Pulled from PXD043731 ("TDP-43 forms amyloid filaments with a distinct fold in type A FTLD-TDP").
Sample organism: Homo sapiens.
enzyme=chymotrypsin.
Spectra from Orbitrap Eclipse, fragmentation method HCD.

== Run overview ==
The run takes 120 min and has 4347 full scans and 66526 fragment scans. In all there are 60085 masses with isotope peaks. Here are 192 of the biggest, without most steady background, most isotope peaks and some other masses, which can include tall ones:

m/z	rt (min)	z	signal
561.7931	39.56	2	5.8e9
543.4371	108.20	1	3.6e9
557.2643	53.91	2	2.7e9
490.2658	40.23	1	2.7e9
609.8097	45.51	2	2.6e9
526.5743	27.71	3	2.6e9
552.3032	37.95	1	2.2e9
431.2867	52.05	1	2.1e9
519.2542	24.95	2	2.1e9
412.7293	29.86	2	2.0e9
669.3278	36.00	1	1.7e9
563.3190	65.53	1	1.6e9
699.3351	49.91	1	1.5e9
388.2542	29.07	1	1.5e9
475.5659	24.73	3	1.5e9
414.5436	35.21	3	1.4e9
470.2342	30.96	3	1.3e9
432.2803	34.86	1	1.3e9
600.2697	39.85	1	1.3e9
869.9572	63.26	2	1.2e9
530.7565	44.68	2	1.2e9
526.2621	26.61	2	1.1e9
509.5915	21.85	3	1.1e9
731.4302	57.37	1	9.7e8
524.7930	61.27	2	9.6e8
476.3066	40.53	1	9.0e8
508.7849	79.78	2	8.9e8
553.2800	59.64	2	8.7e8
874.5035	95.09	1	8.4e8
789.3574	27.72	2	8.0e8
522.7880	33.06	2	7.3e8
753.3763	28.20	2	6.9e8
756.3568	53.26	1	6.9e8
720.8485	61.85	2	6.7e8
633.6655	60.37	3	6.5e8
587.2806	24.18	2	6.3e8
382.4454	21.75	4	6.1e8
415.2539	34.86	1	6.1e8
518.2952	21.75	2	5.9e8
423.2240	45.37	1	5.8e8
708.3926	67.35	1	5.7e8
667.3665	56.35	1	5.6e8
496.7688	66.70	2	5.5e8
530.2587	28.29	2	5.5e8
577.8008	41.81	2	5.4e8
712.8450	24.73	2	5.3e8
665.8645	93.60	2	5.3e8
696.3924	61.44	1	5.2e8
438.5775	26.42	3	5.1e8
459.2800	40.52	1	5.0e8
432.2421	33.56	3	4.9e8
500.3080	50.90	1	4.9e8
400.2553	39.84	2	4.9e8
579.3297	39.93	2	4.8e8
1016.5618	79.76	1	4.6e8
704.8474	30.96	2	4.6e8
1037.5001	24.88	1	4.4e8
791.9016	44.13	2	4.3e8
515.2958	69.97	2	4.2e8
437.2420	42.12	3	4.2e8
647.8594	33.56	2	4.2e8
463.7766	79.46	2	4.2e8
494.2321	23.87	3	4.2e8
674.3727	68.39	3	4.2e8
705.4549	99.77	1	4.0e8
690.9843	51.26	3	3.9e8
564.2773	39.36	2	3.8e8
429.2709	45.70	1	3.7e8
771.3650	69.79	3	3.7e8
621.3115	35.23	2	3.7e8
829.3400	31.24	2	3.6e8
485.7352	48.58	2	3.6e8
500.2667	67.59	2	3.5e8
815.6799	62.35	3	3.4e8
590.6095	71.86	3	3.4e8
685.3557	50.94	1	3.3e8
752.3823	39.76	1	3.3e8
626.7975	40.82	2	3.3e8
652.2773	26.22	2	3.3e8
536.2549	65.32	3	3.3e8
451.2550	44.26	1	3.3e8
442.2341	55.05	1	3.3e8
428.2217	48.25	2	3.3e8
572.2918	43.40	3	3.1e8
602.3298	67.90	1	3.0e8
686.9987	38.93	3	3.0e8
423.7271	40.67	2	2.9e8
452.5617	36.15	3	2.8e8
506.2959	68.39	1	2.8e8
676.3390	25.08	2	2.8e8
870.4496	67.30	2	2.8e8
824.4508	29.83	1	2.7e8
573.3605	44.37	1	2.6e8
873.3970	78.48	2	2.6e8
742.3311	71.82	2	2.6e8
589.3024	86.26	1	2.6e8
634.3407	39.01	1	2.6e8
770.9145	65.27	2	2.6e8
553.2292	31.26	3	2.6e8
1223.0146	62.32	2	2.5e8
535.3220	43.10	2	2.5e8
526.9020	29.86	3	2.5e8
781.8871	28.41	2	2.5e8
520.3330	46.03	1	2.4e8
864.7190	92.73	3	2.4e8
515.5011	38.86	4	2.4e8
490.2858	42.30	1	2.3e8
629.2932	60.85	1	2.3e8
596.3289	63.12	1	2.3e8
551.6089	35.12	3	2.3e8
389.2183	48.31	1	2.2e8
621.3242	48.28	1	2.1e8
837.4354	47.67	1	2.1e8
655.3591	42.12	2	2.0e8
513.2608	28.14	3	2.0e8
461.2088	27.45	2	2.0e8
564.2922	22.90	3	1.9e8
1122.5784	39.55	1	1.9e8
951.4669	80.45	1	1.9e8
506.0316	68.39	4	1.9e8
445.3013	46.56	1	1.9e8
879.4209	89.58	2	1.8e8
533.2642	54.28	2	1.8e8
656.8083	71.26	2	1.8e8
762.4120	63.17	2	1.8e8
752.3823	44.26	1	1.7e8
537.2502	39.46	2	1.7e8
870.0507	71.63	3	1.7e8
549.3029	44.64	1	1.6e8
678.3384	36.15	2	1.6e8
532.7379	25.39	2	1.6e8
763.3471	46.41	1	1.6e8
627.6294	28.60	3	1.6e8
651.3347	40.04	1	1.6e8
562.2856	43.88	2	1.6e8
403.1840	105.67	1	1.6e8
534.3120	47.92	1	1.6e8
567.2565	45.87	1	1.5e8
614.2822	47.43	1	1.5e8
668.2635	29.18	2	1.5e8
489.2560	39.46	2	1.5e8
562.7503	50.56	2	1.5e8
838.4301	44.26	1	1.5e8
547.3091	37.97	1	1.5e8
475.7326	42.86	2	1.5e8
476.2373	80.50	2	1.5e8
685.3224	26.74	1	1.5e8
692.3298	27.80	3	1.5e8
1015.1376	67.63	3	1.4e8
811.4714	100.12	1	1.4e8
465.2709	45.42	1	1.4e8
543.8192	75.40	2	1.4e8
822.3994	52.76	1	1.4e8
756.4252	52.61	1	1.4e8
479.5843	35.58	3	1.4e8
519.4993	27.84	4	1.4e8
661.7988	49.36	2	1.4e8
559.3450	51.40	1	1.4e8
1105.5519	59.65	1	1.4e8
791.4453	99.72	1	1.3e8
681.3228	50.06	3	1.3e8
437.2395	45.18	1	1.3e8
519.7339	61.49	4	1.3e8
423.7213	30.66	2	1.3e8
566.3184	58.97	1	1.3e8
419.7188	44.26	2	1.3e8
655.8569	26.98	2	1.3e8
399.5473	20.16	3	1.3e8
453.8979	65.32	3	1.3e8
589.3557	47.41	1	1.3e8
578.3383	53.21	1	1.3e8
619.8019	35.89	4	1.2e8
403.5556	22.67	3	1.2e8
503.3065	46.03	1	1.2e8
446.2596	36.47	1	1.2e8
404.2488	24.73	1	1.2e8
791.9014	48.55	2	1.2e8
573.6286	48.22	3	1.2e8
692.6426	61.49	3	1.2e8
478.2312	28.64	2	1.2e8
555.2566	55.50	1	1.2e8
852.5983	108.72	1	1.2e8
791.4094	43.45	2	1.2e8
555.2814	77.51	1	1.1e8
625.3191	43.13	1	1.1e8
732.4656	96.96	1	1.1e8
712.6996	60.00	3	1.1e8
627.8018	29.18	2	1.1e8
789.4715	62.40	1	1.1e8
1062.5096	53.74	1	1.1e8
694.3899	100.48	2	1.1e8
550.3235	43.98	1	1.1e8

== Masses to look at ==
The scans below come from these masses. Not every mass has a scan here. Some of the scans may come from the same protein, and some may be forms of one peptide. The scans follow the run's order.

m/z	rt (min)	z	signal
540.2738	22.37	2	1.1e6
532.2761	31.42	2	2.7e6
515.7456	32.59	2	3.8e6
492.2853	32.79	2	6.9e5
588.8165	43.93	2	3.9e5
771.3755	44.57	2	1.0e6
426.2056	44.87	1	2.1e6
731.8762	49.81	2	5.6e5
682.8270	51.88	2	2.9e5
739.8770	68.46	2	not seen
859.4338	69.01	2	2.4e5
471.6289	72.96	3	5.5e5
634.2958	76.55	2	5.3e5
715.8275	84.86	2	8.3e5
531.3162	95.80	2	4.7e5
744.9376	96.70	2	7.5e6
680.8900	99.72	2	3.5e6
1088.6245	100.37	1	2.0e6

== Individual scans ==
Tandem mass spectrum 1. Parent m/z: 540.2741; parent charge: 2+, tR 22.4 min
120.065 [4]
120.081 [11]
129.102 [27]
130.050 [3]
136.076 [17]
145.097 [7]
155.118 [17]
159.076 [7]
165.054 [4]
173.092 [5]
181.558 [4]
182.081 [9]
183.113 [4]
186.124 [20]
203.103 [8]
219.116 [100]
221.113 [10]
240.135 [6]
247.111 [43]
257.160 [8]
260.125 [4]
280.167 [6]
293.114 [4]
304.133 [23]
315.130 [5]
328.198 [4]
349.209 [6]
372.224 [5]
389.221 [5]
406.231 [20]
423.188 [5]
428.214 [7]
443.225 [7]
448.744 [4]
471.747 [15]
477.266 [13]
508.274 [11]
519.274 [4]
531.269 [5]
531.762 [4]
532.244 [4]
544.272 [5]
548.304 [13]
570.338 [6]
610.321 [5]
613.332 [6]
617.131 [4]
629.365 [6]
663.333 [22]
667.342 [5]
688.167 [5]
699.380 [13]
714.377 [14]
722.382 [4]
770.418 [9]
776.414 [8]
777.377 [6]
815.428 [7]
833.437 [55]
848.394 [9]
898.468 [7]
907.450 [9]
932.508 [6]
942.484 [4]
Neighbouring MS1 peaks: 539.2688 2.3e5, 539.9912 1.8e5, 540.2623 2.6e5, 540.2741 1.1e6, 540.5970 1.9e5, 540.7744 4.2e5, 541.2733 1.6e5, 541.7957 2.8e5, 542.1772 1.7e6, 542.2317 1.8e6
Matched peaks:
| m/z | ion |
|---|---|
| 120.07 | y1 |
| 183.11 | b2-CH4SO |
| 186.12 | internal GK |
| 203.10 | y2-H2O |
| 219.12 | a2 |
| 221.11 | y2 |
| 240.14 | b3-CH4SO |
| 247.11 | b2 |
| 257.16 | internal AGK |
| 304.13 | b3 |
| 315.13 | internal DAAG |
| 328.20 | internal AAGK |
| 349.21 | y3 |
| 406.23 | y4 |
| 477.27 | y5 |
| 508.27 | p-CH4SO²⁺ |
| 531.27 | p-H2O²⁺ |
| 531.76 | p-NH3²⁺ |
| 532.24 | b5 |
| 548.30 | y6 |
| 610.32 | b7-CH4SO |
| 663.33 | y7 |
| 667.34 | b8-CH4SO |
| 776.41 | y8 |
| 815.43 | y9-H2O |
| 833.44 | y9 |
| 932.51 | y10 |
Putative peptide: M[Oxidation]VGLDAAGKTT
Confidence in the match: confident, 99%
From: ADP-ribosylation factor 1 (ARF1, P84077) (or a close relative)

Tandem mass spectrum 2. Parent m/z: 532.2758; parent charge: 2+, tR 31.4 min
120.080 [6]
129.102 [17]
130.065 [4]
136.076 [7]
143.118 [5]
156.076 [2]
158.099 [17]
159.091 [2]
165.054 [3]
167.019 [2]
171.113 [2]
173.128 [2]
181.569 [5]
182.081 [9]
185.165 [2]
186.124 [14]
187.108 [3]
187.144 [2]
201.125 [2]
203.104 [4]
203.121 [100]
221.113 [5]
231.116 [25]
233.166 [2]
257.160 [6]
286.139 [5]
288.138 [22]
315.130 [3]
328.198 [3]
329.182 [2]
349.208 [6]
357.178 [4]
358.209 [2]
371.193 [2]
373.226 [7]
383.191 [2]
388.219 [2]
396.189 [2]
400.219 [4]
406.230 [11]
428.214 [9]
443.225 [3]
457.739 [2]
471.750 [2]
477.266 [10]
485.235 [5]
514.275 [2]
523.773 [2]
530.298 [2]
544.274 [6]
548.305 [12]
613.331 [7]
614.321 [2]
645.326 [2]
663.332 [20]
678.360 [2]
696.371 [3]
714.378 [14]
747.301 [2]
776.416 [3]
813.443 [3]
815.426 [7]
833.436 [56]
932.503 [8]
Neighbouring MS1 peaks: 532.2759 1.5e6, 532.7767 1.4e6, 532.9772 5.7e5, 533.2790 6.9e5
Relative to scan 1, this peptide measures about 16.00 Da lighter. The peaks in common include scan 1's y3, y4, y5, y6, y7, y8, y9 and y10. Moved by the same mass: that scan's b2 to 231.12, b3 to 288.14.
Matched peaks:
| m/z | ion |
|---|---|
| 143.12 | internal GL-CO |
| 171.11 | internal GL |
| 186.12 | internal GK |
| 203.10 | y2-H2O |
| 203.12 | a2 |
| 221.11 | y2 |
| 231.12 | b2 |
| 257.16 | internal AGK |
| 286.14 | internal GLD |
| 288.14 | b3 |
| 315.13 | internal DAAG |
| 328.20 | internal AAGK |
| 349.21 | y3 |
| 357.18 | internal GLDA |
| 358.21 | internal AGKT |
| 371.19 | internal LDAA |
| 388.22 | y4-H2O |
| 406.23 | y4 |
| 477.27 | y5 |
| 530.30 | y6-H2O |
| 548.31 | y6 |
| 645.33 | y7-H2O |
| 663.33 | y7 |
| 776.42 | y8 |
| 815.43 | y9-H2O |
| 833.44 | y9 |
| 932.50 | y10 |
Putative peptide: MVGLDAAGKTT
Confidence in the match: confident, 99%
From: ADP-ribosylation factor 1 (ARF1, P84077) (or a close relative)

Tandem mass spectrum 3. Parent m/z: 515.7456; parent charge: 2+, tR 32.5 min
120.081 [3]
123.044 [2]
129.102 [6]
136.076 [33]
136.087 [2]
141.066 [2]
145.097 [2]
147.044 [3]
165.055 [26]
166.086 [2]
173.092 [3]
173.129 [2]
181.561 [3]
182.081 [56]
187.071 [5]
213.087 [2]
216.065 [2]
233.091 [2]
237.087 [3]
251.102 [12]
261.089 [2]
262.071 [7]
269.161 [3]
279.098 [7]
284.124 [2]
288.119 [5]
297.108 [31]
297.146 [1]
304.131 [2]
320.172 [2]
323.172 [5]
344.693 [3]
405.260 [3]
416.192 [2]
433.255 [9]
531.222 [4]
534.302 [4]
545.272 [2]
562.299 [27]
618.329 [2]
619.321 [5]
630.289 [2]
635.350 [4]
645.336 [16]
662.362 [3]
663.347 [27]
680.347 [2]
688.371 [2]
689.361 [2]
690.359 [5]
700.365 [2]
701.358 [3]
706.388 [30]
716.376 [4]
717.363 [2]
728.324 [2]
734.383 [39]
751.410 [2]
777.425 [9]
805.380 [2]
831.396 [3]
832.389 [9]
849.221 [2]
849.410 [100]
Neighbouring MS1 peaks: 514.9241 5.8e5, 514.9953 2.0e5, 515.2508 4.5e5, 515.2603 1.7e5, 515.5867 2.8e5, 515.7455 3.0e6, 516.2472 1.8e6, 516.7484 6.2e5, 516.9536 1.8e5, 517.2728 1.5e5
Matched peaks:
| m/z | ion |
|---|---|
| 136.08 | Imm-Y |
| 145.10 | internal TA-CO |
| 173.09 | internal TA |
| 182.08 | y1 |
| 187.07 | internal AD |
| 279.10 | y2-H2O |
| 288.12 | internal TAD |
| 297.11 | y2 |
| 320.17 | b2 |
| 323.17 | b5-H2O²⁺ |
| 405.26 | a3 |
| 433.26 | b3 |
| 534.30 | a4 |
| 545.27 | b4-NH3 |
| 562.30 | b4 |
| 635.35 | a5 |
| 645.34 | b5-H2O |
| 663.35 | b5 |
| 706.39 | a6 |
| 716.38 | b6-H2O |
| 717.36 | b6-NH3 |
| 734.38 | b6 |
| 831.40 | b7-H2O |
| 832.39 | b7-NH3 |
| 849.41 | b7 |
Putative peptide: RYLETADY
Confidence in the match: confident, 99%
From: AP-2 complex subunit alpha-1 (AP2A1, O95782)

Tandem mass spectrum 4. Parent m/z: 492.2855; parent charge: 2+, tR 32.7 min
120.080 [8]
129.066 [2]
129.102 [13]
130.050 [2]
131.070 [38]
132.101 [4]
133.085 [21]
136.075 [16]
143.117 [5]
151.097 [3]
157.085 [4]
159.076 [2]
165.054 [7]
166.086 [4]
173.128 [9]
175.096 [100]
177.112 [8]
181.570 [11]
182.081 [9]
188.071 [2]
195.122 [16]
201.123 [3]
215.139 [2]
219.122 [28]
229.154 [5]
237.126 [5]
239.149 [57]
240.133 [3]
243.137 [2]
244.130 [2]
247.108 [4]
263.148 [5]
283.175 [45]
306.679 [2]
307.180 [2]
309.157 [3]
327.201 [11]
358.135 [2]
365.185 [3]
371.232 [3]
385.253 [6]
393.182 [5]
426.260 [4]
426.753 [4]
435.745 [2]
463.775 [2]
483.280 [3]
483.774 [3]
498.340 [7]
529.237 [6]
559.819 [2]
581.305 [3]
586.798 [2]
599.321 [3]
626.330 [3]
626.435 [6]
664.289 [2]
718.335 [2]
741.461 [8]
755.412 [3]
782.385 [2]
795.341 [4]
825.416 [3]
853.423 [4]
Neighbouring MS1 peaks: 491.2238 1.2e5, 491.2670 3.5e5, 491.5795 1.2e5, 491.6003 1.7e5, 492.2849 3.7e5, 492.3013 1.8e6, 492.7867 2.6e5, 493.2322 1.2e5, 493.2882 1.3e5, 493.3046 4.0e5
Matched peaks:
| m/z | ion |
|---|---|
| 132.10 | y1 |
| 229.15 | y2 |
| 358.14 | b4 |
| 371.23 | y6²⁺ |
| 385.25 | y3 |
| 426.26 | y7-H2O²⁺ |
| 426.75 | y7-NH3²⁺ |
| 463.78 | y8²⁺ |
| 483.28 | p-H2O²⁺ |
| 483.77 | p-NH3²⁺ |
| 498.34 | y4 |
| 581.31 | b6-H2O |
| 599.32 | b6 |
| 626.44 | y5 |
| 741.46 | y6 |
| 755.41 | b7 |
Putative peptide: GGQDKIRPL
Confidence in the match: fairly confident, 90%
From: ADP-ribosylation factor 1 (ARF1, P84077) (or a close relative)

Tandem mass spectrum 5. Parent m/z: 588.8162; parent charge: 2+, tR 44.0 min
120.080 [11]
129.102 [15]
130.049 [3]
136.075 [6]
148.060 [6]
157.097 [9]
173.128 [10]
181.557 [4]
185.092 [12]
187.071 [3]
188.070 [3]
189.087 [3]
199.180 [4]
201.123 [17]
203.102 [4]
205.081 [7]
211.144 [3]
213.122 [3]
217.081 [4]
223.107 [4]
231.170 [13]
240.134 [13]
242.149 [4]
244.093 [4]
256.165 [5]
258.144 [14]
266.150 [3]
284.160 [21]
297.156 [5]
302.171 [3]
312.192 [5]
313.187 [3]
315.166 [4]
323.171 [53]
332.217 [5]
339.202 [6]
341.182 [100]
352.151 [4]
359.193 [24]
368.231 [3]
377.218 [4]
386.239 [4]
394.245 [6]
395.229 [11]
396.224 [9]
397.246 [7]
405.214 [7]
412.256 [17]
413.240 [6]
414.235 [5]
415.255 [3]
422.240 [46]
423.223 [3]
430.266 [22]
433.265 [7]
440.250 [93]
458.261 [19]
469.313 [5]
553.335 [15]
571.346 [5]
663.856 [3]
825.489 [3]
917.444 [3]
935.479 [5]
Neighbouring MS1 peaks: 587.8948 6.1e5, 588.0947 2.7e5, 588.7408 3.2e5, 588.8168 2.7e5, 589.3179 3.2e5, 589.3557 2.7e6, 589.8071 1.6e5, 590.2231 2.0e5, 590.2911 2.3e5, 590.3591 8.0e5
Matched peaks:
| m/z | ion |
|---|---|
| 120.08 | Imm-F |
| 130.05 | y1-H2O |
| 148.06 | y1 |
| 187.07 | y2-H2O |
| 205.08 | y2 |
| 242.15 | b2 |
| 352.15 | y3 |
| 413.24 | b7²⁺ |
| 469.31 | b4 |
| 825.49 | b7 |
| 935.48 | y8 |
Putative peptide: IQKVIDQFGE
Confidence in the match: fairly confident, 90%
From: Prothrombin (F2, P00734)

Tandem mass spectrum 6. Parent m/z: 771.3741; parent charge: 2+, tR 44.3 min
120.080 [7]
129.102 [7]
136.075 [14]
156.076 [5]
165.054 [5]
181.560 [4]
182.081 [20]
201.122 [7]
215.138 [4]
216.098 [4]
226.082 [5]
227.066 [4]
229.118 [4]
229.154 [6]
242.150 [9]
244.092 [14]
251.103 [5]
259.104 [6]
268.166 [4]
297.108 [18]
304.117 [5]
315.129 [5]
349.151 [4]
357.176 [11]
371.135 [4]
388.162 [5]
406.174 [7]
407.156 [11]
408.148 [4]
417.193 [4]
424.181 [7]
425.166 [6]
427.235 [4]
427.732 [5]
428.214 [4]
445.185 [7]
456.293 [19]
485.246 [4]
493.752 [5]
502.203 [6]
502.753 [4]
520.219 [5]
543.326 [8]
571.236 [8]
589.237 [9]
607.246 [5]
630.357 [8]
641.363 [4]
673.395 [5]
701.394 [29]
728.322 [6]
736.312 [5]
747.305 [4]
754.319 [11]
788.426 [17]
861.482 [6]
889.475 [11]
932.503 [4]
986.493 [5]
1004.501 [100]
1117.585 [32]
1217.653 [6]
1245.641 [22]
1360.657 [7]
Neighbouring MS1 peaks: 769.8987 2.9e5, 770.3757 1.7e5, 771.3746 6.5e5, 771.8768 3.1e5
Matched peaks:
| m/z | ion |
|---|---|
| 136.08 | Imm-Y |
| 182.08 | y1 |
| 201.12 | internal DL-CO |
| 216.10 | internal QD-CO |
| 229.12 | internal DL |
| 242.15 | internal LQ |
| 244.09 | internal QD |
| 297.11 | y2 |
| 357.18 | internal DLQ |
| 407.16 | y3-H2O |
| 425.17 | y3 |
| 456.29 | b4 |
| 493.75 | b10-H2O²⁺ |
| 502.75 | b10²⁺ |
| 543.33 | b5 |
| 630.36 | b6 |
| 673.40 | a7 |
| 701.39 | b7 |
| 736.31 | y6-H2O |
| 754.32 | y6 |
| 788.43 | b8 |
| 861.48 | a9 |
| 889.48 | b9 |
| 986.49 | b10-H2O |
| 1004.50 | b10 |
| 1117.59 | b11 |
| 1217.65 | a12 |
| 1245.64 | b12 |
Putative peptide: SRIVSSASTDLQDY
Confidence in the match: confident, 99%
From: AP-2 complex subunit alpha-1 (AP2A1, O95782)

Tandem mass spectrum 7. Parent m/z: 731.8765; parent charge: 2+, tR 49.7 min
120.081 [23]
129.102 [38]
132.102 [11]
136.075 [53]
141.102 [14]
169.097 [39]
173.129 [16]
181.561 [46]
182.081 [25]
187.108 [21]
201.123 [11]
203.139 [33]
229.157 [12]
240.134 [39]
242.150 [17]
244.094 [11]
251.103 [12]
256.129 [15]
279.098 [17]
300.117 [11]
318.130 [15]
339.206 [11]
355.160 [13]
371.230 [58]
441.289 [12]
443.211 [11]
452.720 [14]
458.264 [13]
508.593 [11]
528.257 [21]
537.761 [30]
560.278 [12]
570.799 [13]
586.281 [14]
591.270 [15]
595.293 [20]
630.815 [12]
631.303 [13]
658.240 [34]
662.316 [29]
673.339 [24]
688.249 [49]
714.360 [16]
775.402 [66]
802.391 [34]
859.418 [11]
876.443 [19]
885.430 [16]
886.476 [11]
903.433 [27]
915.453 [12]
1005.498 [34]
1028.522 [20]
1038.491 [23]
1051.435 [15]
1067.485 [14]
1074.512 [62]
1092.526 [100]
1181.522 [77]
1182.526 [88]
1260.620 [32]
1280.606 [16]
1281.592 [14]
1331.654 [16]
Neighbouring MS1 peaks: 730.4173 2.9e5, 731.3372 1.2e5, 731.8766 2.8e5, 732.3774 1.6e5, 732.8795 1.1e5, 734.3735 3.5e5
Matched peaks:
| m/z | ion |
|---|---|
| 132.10 | y1 |
| 203.14 | y2 |
| 240.13 | b2-H2O |
| 256.13 | internal SPA |
| 300.12 | internal TES-H2O |
| 318.13 | internal TES |
| 371.23 | y4 |
| 458.26 | y5 |
| 537.76 | b10-H2O²⁺ |
| 586.28 | b11-H2O²⁺ |
| 595.29 | b11²⁺ |
| 630.82 | b12²⁺ |
| 662.32 | b6 |
| 775.40 | b7 |
| 859.42 | b8-NH3 |
| 876.44 | b8 |
| 1005.50 | b9 |
| 1028.52 | b10-CH4SO |
| 1074.51 | b10-H2O |
| 1092.53 | b10 |
| 1260.62 | b12 |
| 1331.65 | b13 |
Putative peptide: KEASM[Oxidation]VITESPAAL
Confidence in the match: confident, 99%
From: Stomatin (STOM, P27105)

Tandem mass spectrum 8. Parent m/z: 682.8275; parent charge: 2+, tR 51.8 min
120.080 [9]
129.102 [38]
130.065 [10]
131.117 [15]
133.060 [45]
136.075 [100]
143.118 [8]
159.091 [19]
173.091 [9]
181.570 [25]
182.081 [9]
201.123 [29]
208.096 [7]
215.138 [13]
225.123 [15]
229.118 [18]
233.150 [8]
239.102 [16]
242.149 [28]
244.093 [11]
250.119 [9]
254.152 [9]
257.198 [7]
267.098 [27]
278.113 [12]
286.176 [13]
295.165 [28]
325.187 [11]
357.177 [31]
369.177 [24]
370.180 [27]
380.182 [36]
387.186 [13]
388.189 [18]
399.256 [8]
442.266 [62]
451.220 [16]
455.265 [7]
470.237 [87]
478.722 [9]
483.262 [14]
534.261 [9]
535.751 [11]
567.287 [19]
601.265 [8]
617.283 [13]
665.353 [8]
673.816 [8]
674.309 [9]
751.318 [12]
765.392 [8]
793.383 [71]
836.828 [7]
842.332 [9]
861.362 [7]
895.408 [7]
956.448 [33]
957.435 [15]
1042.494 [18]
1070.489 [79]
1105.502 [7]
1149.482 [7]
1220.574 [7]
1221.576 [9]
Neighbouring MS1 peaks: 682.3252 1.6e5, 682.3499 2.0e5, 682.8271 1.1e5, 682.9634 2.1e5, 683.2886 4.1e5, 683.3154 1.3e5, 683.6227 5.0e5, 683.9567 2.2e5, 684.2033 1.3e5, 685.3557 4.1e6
Matched peaks:
| m/z | ion |
|---|---|
| 136.08 | Imm-Y |
| 295.17 | y2 |
| 388.19 | b7-H2O²⁺ |
| 470.24 | b4 |
| 478.72 | b8²⁺ |
| 535.75 | b9²⁺ |
| 567.29 | b5 |
| 601.27 | internal PPEYN |
| 617.28 | b10²⁺ |
| 673.82 | p-H2O²⁺ |
| 674.31 | p-NH3²⁺ |
| 765.39 | a7 |
| 793.38 | b7 |
| 895.41 | y7 |
| 956.45 | b8 |
| 1042.49 | a9 |
| 1070.49 | b9 |
Putative peptide: RPTDPPEYNYL
Confidence in the match: confident, 99%
From: NAD(P) transhydrogenase, mitochondrial (NNT, Q13423)

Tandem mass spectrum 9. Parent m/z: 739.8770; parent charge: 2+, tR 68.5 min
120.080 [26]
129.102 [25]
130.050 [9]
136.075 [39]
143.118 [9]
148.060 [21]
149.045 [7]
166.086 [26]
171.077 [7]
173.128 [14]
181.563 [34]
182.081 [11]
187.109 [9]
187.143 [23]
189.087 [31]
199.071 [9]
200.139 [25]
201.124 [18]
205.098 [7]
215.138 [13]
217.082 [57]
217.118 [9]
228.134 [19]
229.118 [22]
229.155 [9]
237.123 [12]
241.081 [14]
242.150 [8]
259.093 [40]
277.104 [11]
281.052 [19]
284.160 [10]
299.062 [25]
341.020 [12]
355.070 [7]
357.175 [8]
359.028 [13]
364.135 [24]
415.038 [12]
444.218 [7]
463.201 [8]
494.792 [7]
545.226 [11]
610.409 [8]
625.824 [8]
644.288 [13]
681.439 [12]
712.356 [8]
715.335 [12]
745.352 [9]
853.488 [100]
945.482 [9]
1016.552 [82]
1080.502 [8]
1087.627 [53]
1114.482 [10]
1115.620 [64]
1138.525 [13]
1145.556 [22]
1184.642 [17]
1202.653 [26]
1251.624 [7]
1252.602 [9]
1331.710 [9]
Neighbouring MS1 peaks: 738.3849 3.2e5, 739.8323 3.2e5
Matched peaks:
| m/z | ion |
|---|---|
| 130.05 | y1-H2O |
| 136.08 | Imm-Y |
| 148.06 | y1 |
| 187.11 | internal VS |
| 189.09 | internal SE-CO |
| 199.07 | internal SE-H2O |
| 200.14 | a2 |
| 217.08 | internal SE |
| 228.13 | b2 |
| 242.15 | internal IAG |
| 259.09 | y2-H2O |
| 277.10 | y2 |
| 357.18 | internal IAGD |
| 364.14 | y3 |
| 463.20 | y4 |
| 610.41 | b5 |
| 681.44 | b6 |
| 853.49 | b8 |
| 1016.55 | b9 |
| 1087.63 | a10 |
| 1115.62 | b10 |
| 1184.64 | b11-H2O |
| 1202.65 | b11 |
| 1251.62 | y11 |
Putative peptide: NLIRIAGDYVSEE
Confidence in the match: confident, 99%
From: AP-2 complex subunit alpha-1 (AP2A1, O95782) (or a close relative)

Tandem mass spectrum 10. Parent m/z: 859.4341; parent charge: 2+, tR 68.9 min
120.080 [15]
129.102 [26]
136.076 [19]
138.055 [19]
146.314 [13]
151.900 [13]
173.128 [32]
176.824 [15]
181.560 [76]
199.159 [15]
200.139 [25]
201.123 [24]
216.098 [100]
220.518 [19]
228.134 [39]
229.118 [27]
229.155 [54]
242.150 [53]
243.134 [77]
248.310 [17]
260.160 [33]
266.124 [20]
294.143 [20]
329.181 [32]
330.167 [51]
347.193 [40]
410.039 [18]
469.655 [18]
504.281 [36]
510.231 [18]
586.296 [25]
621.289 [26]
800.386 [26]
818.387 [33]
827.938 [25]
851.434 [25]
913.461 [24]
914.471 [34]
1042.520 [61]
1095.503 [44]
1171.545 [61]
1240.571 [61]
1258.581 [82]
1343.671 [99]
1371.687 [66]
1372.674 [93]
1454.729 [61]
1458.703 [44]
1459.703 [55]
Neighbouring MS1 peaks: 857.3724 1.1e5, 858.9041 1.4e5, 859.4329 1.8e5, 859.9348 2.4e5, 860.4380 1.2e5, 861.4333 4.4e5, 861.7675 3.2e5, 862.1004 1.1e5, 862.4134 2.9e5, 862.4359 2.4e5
Matched peaks:
| m/z | ion |
|---|---|
| 201.12 | a2 |
| 216.10 | internal SQ |
| 229.12 | b2 |
| 242.15 | y2-H2O |
| 243.13 | y2-NH3 |
| 260.16 | y2 |
| 329.18 | y3-H2O |
| 330.17 | a3 |
| 347.19 | y3 |
| 621.29 | b11-NH3²⁺ |
| 800.39 | b7 |
| 913.46 | b8 |
| 1042.52 | b9 |
| 1171.55 | b10 |
| 1240.57 | b11-H2O |
| 1258.58 | b11 |
| 1343.67 | y12-NH3 |
| 1371.69 | b12 |
| 1458.70 | b13 |
| 1459.70 | b13 13C |
Putative peptide: VEEARSQLEESISQL
Confidence in the match: confident, 99%
From: MICOS complex subunit MIC26 (APOO, Q9BUR5)

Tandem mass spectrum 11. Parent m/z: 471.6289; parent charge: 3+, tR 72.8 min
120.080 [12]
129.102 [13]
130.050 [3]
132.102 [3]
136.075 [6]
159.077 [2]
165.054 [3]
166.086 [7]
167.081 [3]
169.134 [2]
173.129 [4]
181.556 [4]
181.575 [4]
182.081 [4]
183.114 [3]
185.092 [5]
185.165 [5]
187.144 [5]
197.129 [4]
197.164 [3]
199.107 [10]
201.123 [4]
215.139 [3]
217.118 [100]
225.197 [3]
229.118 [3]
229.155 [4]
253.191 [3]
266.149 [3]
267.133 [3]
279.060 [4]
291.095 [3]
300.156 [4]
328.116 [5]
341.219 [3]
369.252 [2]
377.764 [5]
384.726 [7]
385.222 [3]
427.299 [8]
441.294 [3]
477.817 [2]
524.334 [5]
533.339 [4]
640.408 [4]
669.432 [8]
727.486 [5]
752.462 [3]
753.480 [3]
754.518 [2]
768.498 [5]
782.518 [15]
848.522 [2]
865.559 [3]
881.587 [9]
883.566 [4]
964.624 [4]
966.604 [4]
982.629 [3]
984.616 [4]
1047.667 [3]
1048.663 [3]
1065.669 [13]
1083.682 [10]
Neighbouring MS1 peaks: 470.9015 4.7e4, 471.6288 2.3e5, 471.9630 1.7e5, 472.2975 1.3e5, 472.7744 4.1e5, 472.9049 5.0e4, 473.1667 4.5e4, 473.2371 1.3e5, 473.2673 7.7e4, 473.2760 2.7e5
Matched peaks:
| m/z | ion |
|---|---|
| 173.13 | internal VT-CO |
| 183.11 | internal VT-H2O |
| 187.14 | internal TI-CO |
| 197.13 | internal TI-H2O |
| 199.11 | y2-H2O |
| 201.12 | internal VT |
| 215.14 | internal TI |
| 217.12 | y2 |
| 300.16 | internal LGE |
| 441.29 | b8²⁺ |
| 533.34 | b10-H2O²⁺ |
| 669.43 | b6 |
| 754.52 | a7 |
| 782.52 | b7 |
| 881.59 | b8 |
| 964.62 | b9-H2O |
| 982.63 | b9 |
| 1065.67 | b10-H2O |
| 1083.68 | b10 |
Putative peptide: KLKLGEIVTTIPT
Confidence in the match: confident, 99%
From: ADP-ribosylation factor 1 (ARF1, P84077) (or a close relative)

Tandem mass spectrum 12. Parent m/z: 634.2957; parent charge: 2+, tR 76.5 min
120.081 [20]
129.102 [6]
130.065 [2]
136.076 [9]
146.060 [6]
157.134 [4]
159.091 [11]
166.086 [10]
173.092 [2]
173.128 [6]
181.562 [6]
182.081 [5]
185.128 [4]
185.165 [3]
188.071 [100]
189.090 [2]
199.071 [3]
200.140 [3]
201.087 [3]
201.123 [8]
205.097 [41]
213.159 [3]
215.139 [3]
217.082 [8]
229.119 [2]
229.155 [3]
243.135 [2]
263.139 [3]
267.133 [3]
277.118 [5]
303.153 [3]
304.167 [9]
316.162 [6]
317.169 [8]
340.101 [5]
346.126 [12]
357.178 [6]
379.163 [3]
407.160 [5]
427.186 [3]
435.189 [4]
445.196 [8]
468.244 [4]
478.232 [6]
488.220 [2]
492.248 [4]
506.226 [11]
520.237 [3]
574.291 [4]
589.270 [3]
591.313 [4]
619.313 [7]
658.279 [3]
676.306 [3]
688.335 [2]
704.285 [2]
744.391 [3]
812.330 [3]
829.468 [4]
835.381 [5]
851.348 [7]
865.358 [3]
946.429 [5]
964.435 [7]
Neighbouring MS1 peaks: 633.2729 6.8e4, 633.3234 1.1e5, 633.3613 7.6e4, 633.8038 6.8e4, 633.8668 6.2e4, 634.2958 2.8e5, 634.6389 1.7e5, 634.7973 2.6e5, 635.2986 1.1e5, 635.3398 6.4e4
Matched peaks:
| m/z | ion |
|---|---|
| 136.08 | Imm-Y |
| 157.13 | a2 |
| 159.09 | Imm-W |
| 185.13 | b2 |
| 205.10 | y1 |
| 304.17 | y2 |
| 346.13 | internal SEE |
| 357.18 | b4 |
| 407.16 | internal AGDY |
| 435.19 | internal GDYV |
| 445.20 | internal VSEE |
| 492.25 | a5 |
| 520.24 | b5 |
| 591.31 | a6 |
| 619.31 | b6 |
| 688.34 | b7-H2O |
| 835.38 | b8 |
| 946.43 | b9-H2O |
| 964.44 | b9 |
Putative peptide: IAGDYVSEEVW
Confidence in the match: confident, 99%
From: AP-2 complex subunit alpha-1 (AP2A1, O95782) (or a close relative)

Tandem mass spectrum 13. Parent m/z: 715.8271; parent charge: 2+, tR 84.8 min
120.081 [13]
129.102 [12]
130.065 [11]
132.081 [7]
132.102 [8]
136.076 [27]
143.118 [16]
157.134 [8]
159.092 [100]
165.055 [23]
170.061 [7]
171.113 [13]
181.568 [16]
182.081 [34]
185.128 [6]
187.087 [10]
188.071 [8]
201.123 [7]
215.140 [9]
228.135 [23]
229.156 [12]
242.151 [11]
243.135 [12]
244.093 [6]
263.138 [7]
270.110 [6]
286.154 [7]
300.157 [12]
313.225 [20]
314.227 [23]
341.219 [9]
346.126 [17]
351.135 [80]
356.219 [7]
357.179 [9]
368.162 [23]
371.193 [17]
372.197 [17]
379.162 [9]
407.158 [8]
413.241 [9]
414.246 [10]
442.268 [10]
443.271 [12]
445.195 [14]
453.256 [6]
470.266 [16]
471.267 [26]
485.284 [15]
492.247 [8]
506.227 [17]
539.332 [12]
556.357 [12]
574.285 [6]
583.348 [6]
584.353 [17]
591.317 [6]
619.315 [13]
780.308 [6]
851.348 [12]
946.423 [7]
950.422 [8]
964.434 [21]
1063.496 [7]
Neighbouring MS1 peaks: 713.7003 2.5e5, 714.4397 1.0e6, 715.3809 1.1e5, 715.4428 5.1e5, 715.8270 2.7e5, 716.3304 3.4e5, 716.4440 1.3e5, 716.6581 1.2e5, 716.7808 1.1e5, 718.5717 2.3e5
Compared with scan 12, this peptide measures about 163.06 Da heavier. The peaks in common include that scan's b2, b4, b6 and b9. Moved by the same mass: that scan's y1 to 368.16 (y2 here).
Matched peaks:
| m/z | ion |
|---|---|
| 136.08 | Imm-Y |
| 157.13 | a2 |
| 159.09 | Imm-W |
| 182.08 | y1 |
| 185.13 | b2 |
| 242.15 | b3 |
| 244.09 | internal AGD |
| 346.13 | internal SEE |
| 357.18 | b4 |
| 368.16 | y2 |
| 407.16 | internal AGDY |
| 445.20 | internal VSEE |
| 591.32 | a6 |
| 619.32 | b6 |
| 946.42 | b9-H2O |
| 964.43 | b9 |
| 1063.50 | b10 |
Putative peptide: IAGDYVSEEVWY
Confidence in the match: confident, 99%
From: AP-2 complex subunit alpha-1 (AP2A1, O95782) (or a close relative)

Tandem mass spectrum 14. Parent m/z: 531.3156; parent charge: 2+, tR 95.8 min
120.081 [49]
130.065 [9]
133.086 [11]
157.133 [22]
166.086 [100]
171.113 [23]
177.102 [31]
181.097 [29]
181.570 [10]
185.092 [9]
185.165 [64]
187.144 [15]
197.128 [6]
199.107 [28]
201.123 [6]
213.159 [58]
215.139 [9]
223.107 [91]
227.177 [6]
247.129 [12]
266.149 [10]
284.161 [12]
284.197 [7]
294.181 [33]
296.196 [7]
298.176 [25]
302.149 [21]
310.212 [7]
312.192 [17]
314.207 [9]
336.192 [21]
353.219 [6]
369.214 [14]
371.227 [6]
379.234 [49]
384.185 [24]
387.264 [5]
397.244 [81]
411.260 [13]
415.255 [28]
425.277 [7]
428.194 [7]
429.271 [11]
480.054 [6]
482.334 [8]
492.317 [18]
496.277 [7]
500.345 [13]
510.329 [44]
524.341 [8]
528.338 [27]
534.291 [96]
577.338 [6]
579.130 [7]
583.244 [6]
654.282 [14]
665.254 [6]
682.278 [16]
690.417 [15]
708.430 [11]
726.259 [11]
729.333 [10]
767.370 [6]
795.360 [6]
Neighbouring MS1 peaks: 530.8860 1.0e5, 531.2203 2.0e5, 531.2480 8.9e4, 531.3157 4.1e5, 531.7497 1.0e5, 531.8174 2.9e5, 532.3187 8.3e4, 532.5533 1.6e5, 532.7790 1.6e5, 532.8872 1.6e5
Matched peaks:
| m/z | ion |
|---|---|
| 120.08 | Imm-F |
| 166.09 | y1 |
| 171.11 | internal IG |
| 181.10 | internal PT-H2O |
| 185.17 | a2 |
| 187.14 | internal TI-CO |
| 197.13 | internal TI-H2O |
| 199.11 | internal PT |
| 201.12 | internal VT |
| 213.16 | b2 |
| 215.14 | internal TI |
| 223.11 | y2 |
| 294.18 | internal TIP-H2O |
| 296.20 | b3-H2O |
| 312.19 | internal TIP |
| 314.21 | b3 |
| 336.19 | y3 |
| 369.21 | internal PTIG |
| 397.24 | b4-H2O |
| 415.26 | b4 |
| 425.28 | internal IPTI |
| 500.35 | a5 |
| 510.33 | b5-H2O |
| 528.34 | b5 |
| 534.29 | y5 |
| 708.43 | b7-H2O |
Putative peptide: IVTTIPTIGF
Confidence in the match: confident, 99%
From: ADP-ribosylation factor 1 (ARF1, P84077) (or a close relative)

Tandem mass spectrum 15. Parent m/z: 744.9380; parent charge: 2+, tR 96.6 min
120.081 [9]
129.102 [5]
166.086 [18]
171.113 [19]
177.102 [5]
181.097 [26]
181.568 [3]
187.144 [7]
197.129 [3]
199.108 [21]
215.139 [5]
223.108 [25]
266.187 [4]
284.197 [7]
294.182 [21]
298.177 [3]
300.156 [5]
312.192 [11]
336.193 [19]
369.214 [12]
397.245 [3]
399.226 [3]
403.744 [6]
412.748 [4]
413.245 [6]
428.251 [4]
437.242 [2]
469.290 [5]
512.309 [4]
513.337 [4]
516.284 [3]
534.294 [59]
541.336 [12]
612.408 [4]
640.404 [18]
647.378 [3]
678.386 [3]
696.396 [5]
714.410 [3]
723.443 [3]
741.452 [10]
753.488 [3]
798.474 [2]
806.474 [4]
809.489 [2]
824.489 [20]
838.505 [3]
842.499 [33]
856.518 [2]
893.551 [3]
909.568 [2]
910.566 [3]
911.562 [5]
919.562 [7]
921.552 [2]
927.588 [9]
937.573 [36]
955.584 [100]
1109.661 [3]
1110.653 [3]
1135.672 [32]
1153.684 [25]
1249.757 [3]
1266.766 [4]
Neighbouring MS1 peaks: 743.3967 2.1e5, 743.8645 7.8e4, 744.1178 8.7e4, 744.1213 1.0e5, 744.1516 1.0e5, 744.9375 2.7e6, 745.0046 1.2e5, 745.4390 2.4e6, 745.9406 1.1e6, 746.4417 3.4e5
Relative to scan 14, this peptide measures about 427.24 Da heavier. The peaks in common include scan 14's y1, y2, y3 and y5. Moved by the same mass: scan 14's b2 to 640.40 (b6 here), b3 to 741.45 (b7 here), b4 to 842.50 (b8 here), b5 to 955.58 (b9 here).
Matched peaks:
| m/z | ion |
|---|---|
| 120.08 | Imm-F |
| 166.09 | y1 |
| 171.11 | internal LG |
| 181.10 | internal PT-H2O |
| 187.14 | internal TI-CO |
| 197.13 | internal TI-H2O |
| 199.11 | internal PT |
| 215.14 | internal TI |
| 223.11 | y2 |
| 294.18 | internal TIP-H2O |
| 300.16 | internal LGE |
| 312.19 | internal TIP |
| 336.19 | y3 |
| 369.21 | internal PTIG |
| 399.23 | internal GEIV |
| 412.75 | b8-H2O²⁺ |
| 428.25 | b4 |
| 437.24 | y4 |
| 469.29 | b9-H2O²⁺ |
| 513.34 | a5 |
| 516.28 | y5-H2O |
| 534.29 | y5 |
| 541.34 | b5 |
| 612.41 | a6 |
| 640.40 | b6 |
| 647.38 | y6 |
| 723.44 | b7-H2O |
| 741.45 | b7 |
| 824.49 | b8-H2O |
| 842.50 | b8 |
| 927.59 | a9 |
| 937.57 | b9-H2O |
| 955.58 | b9 |
| 1135.67 | b11-H2O |
| 1153.68 | b11 |
| 1266.77 | b12 |
Putative peptide: KLGEIVTTIPTIGF
Confidence in the match: confident, 99%
From: ADP-ribosylation factor 1 (ARF1, P84077) (or a close relative)

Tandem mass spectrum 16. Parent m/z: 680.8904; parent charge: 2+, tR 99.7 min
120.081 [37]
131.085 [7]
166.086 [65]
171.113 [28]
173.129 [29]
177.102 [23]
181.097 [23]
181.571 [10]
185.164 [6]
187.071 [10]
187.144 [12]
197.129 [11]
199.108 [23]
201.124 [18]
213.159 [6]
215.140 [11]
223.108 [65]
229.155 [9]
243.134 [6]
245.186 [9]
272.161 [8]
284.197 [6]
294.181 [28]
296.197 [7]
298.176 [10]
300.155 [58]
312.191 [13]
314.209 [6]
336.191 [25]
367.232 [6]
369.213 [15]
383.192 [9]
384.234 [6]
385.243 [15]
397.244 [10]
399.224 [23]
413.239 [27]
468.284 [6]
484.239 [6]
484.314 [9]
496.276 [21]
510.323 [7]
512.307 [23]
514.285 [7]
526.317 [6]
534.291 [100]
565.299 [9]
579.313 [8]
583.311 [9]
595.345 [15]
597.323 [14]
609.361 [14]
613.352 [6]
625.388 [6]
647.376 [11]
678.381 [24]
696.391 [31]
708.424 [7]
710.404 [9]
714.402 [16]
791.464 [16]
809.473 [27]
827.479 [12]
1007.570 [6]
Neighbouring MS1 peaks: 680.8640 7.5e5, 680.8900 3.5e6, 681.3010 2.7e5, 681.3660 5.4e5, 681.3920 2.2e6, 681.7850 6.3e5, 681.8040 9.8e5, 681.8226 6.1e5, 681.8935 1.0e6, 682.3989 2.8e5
Against scan 15, the neutral mass is about 128.10 Da lighter. Recurring here: that scan's y1, y2, y3, y5 and y6. Moved by the same mass: that scan's b4 to 300.16 (b3 here), b5 to 413.24 (b4 here), b6 to 512.31 (b5 here), b7 to 613.35 (b6 here), b8 to 714.40 (b7 here).
Matched peaks:
| m/z | ion |
|---|---|
| 120.08 | Imm-F |
| 166.09 | y1 |
| 171.11 | b2 |
| 173.13 | internal VT-CO |
| 181.10 | internal PT-H2O |
| 185.16 | internal IV-CO |
| 187.07 | internal GE |
| 187.14 | internal TI-CO |
| 197.13 | internal TI-H2O |
| 199.11 | internal PT |
| 201.12 | internal VT |
| 213.16 | internal IV |
| 215.14 | internal TI |
| 223.11 | y2 |
| 243.13 | internal EI |
| 272.16 | a3 |
| 294.18 | internal TIP-H2O |
| 296.20 | internal IVT-H2O |
| 300.16 | b3 |
| 312.19 | internal TIP |
| 314.21 | internal IVT |
| 336.19 | y3 |
| 369.21 | internal PTIG |
| 385.24 | a4 |
| 399.22 | internal GEIV |
| 413.24 | b4 |
| 484.31 | a5 |
| 512.31 | b5 |
| 534.29 | y5 |
| 595.35 | b6-H2O |
| 613.35 | b6 |
| 647.38 | y6 |
| 696.39 | b7-H2O |
| 714.40 | b7 |
| 809.47 | b8-H2O |
| 827.48 | b8 |
| 1007.57 | b10-H2O |
Putative peptide: LGEIVTTIPTIGF
Confidence in the match: confident, 99%
From: ADP-ribosylation factor 1 (ARF1, P84077) (or a close relative)

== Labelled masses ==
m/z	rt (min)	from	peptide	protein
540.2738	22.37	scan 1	M[Oxidation]VGLDAAGKTT	ARF1 (or a close relative)
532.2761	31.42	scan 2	MVGLDAAGKTT	ARF1 (or a close relative)
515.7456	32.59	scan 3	RYLETADY	AP2A1
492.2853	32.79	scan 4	GGQDKIRPL	ARF1 (or a close relative)
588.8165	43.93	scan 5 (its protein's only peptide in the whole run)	IQKVIDQFGE	F2 (rests on one peptide)
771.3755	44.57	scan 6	SRIVSSASTDLQDY	AP2A1
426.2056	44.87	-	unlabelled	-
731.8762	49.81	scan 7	KEASM[Oxidation]VITESPAAL	STOM
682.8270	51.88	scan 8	RPTDPPEYNYL	NNT
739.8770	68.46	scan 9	NLIRIAGDYVSEE	AP2A1 (or a close relative)
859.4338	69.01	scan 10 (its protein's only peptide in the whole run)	VEEARSQLEESISQL	APOO (rests on one peptide)
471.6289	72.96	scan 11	KLKLGEIVTTIPT	ARF1 (or a close relative)
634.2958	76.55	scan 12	IAGDYVSEEVW	AP2A1 (or a close relative)
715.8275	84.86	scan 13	IAGDYVSEEVWY	AP2A1 (or a close relative)
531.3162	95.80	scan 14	IVTTIPTIGF	ARF1 (or a close relative)
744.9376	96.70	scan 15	KLGEIVTTIPTIGF	ARF1 (or a close relative)
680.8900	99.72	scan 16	LGEIVTTIPTIGF	ARF1 (or a close relative)
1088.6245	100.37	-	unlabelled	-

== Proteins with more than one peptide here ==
- Scans 1, 2, 4, 11, 14, 15 and 16: 6 peptides of ADP-ribosylation factor 1 (ARF1, P84077). These scans cover residues 22-32, 36-51 and 69-77 of its 181 residues. Each could also come from a close relative.
- Scans 3, 6, 9, 12 and 13: 5 peptides of AP-2 complex subunit alpha-1 (AP2A1, O95782). These scans cover residues 234-247, 411-418 and 448-463 of its 977 residues. 3 of the peptides could also come from a close relative.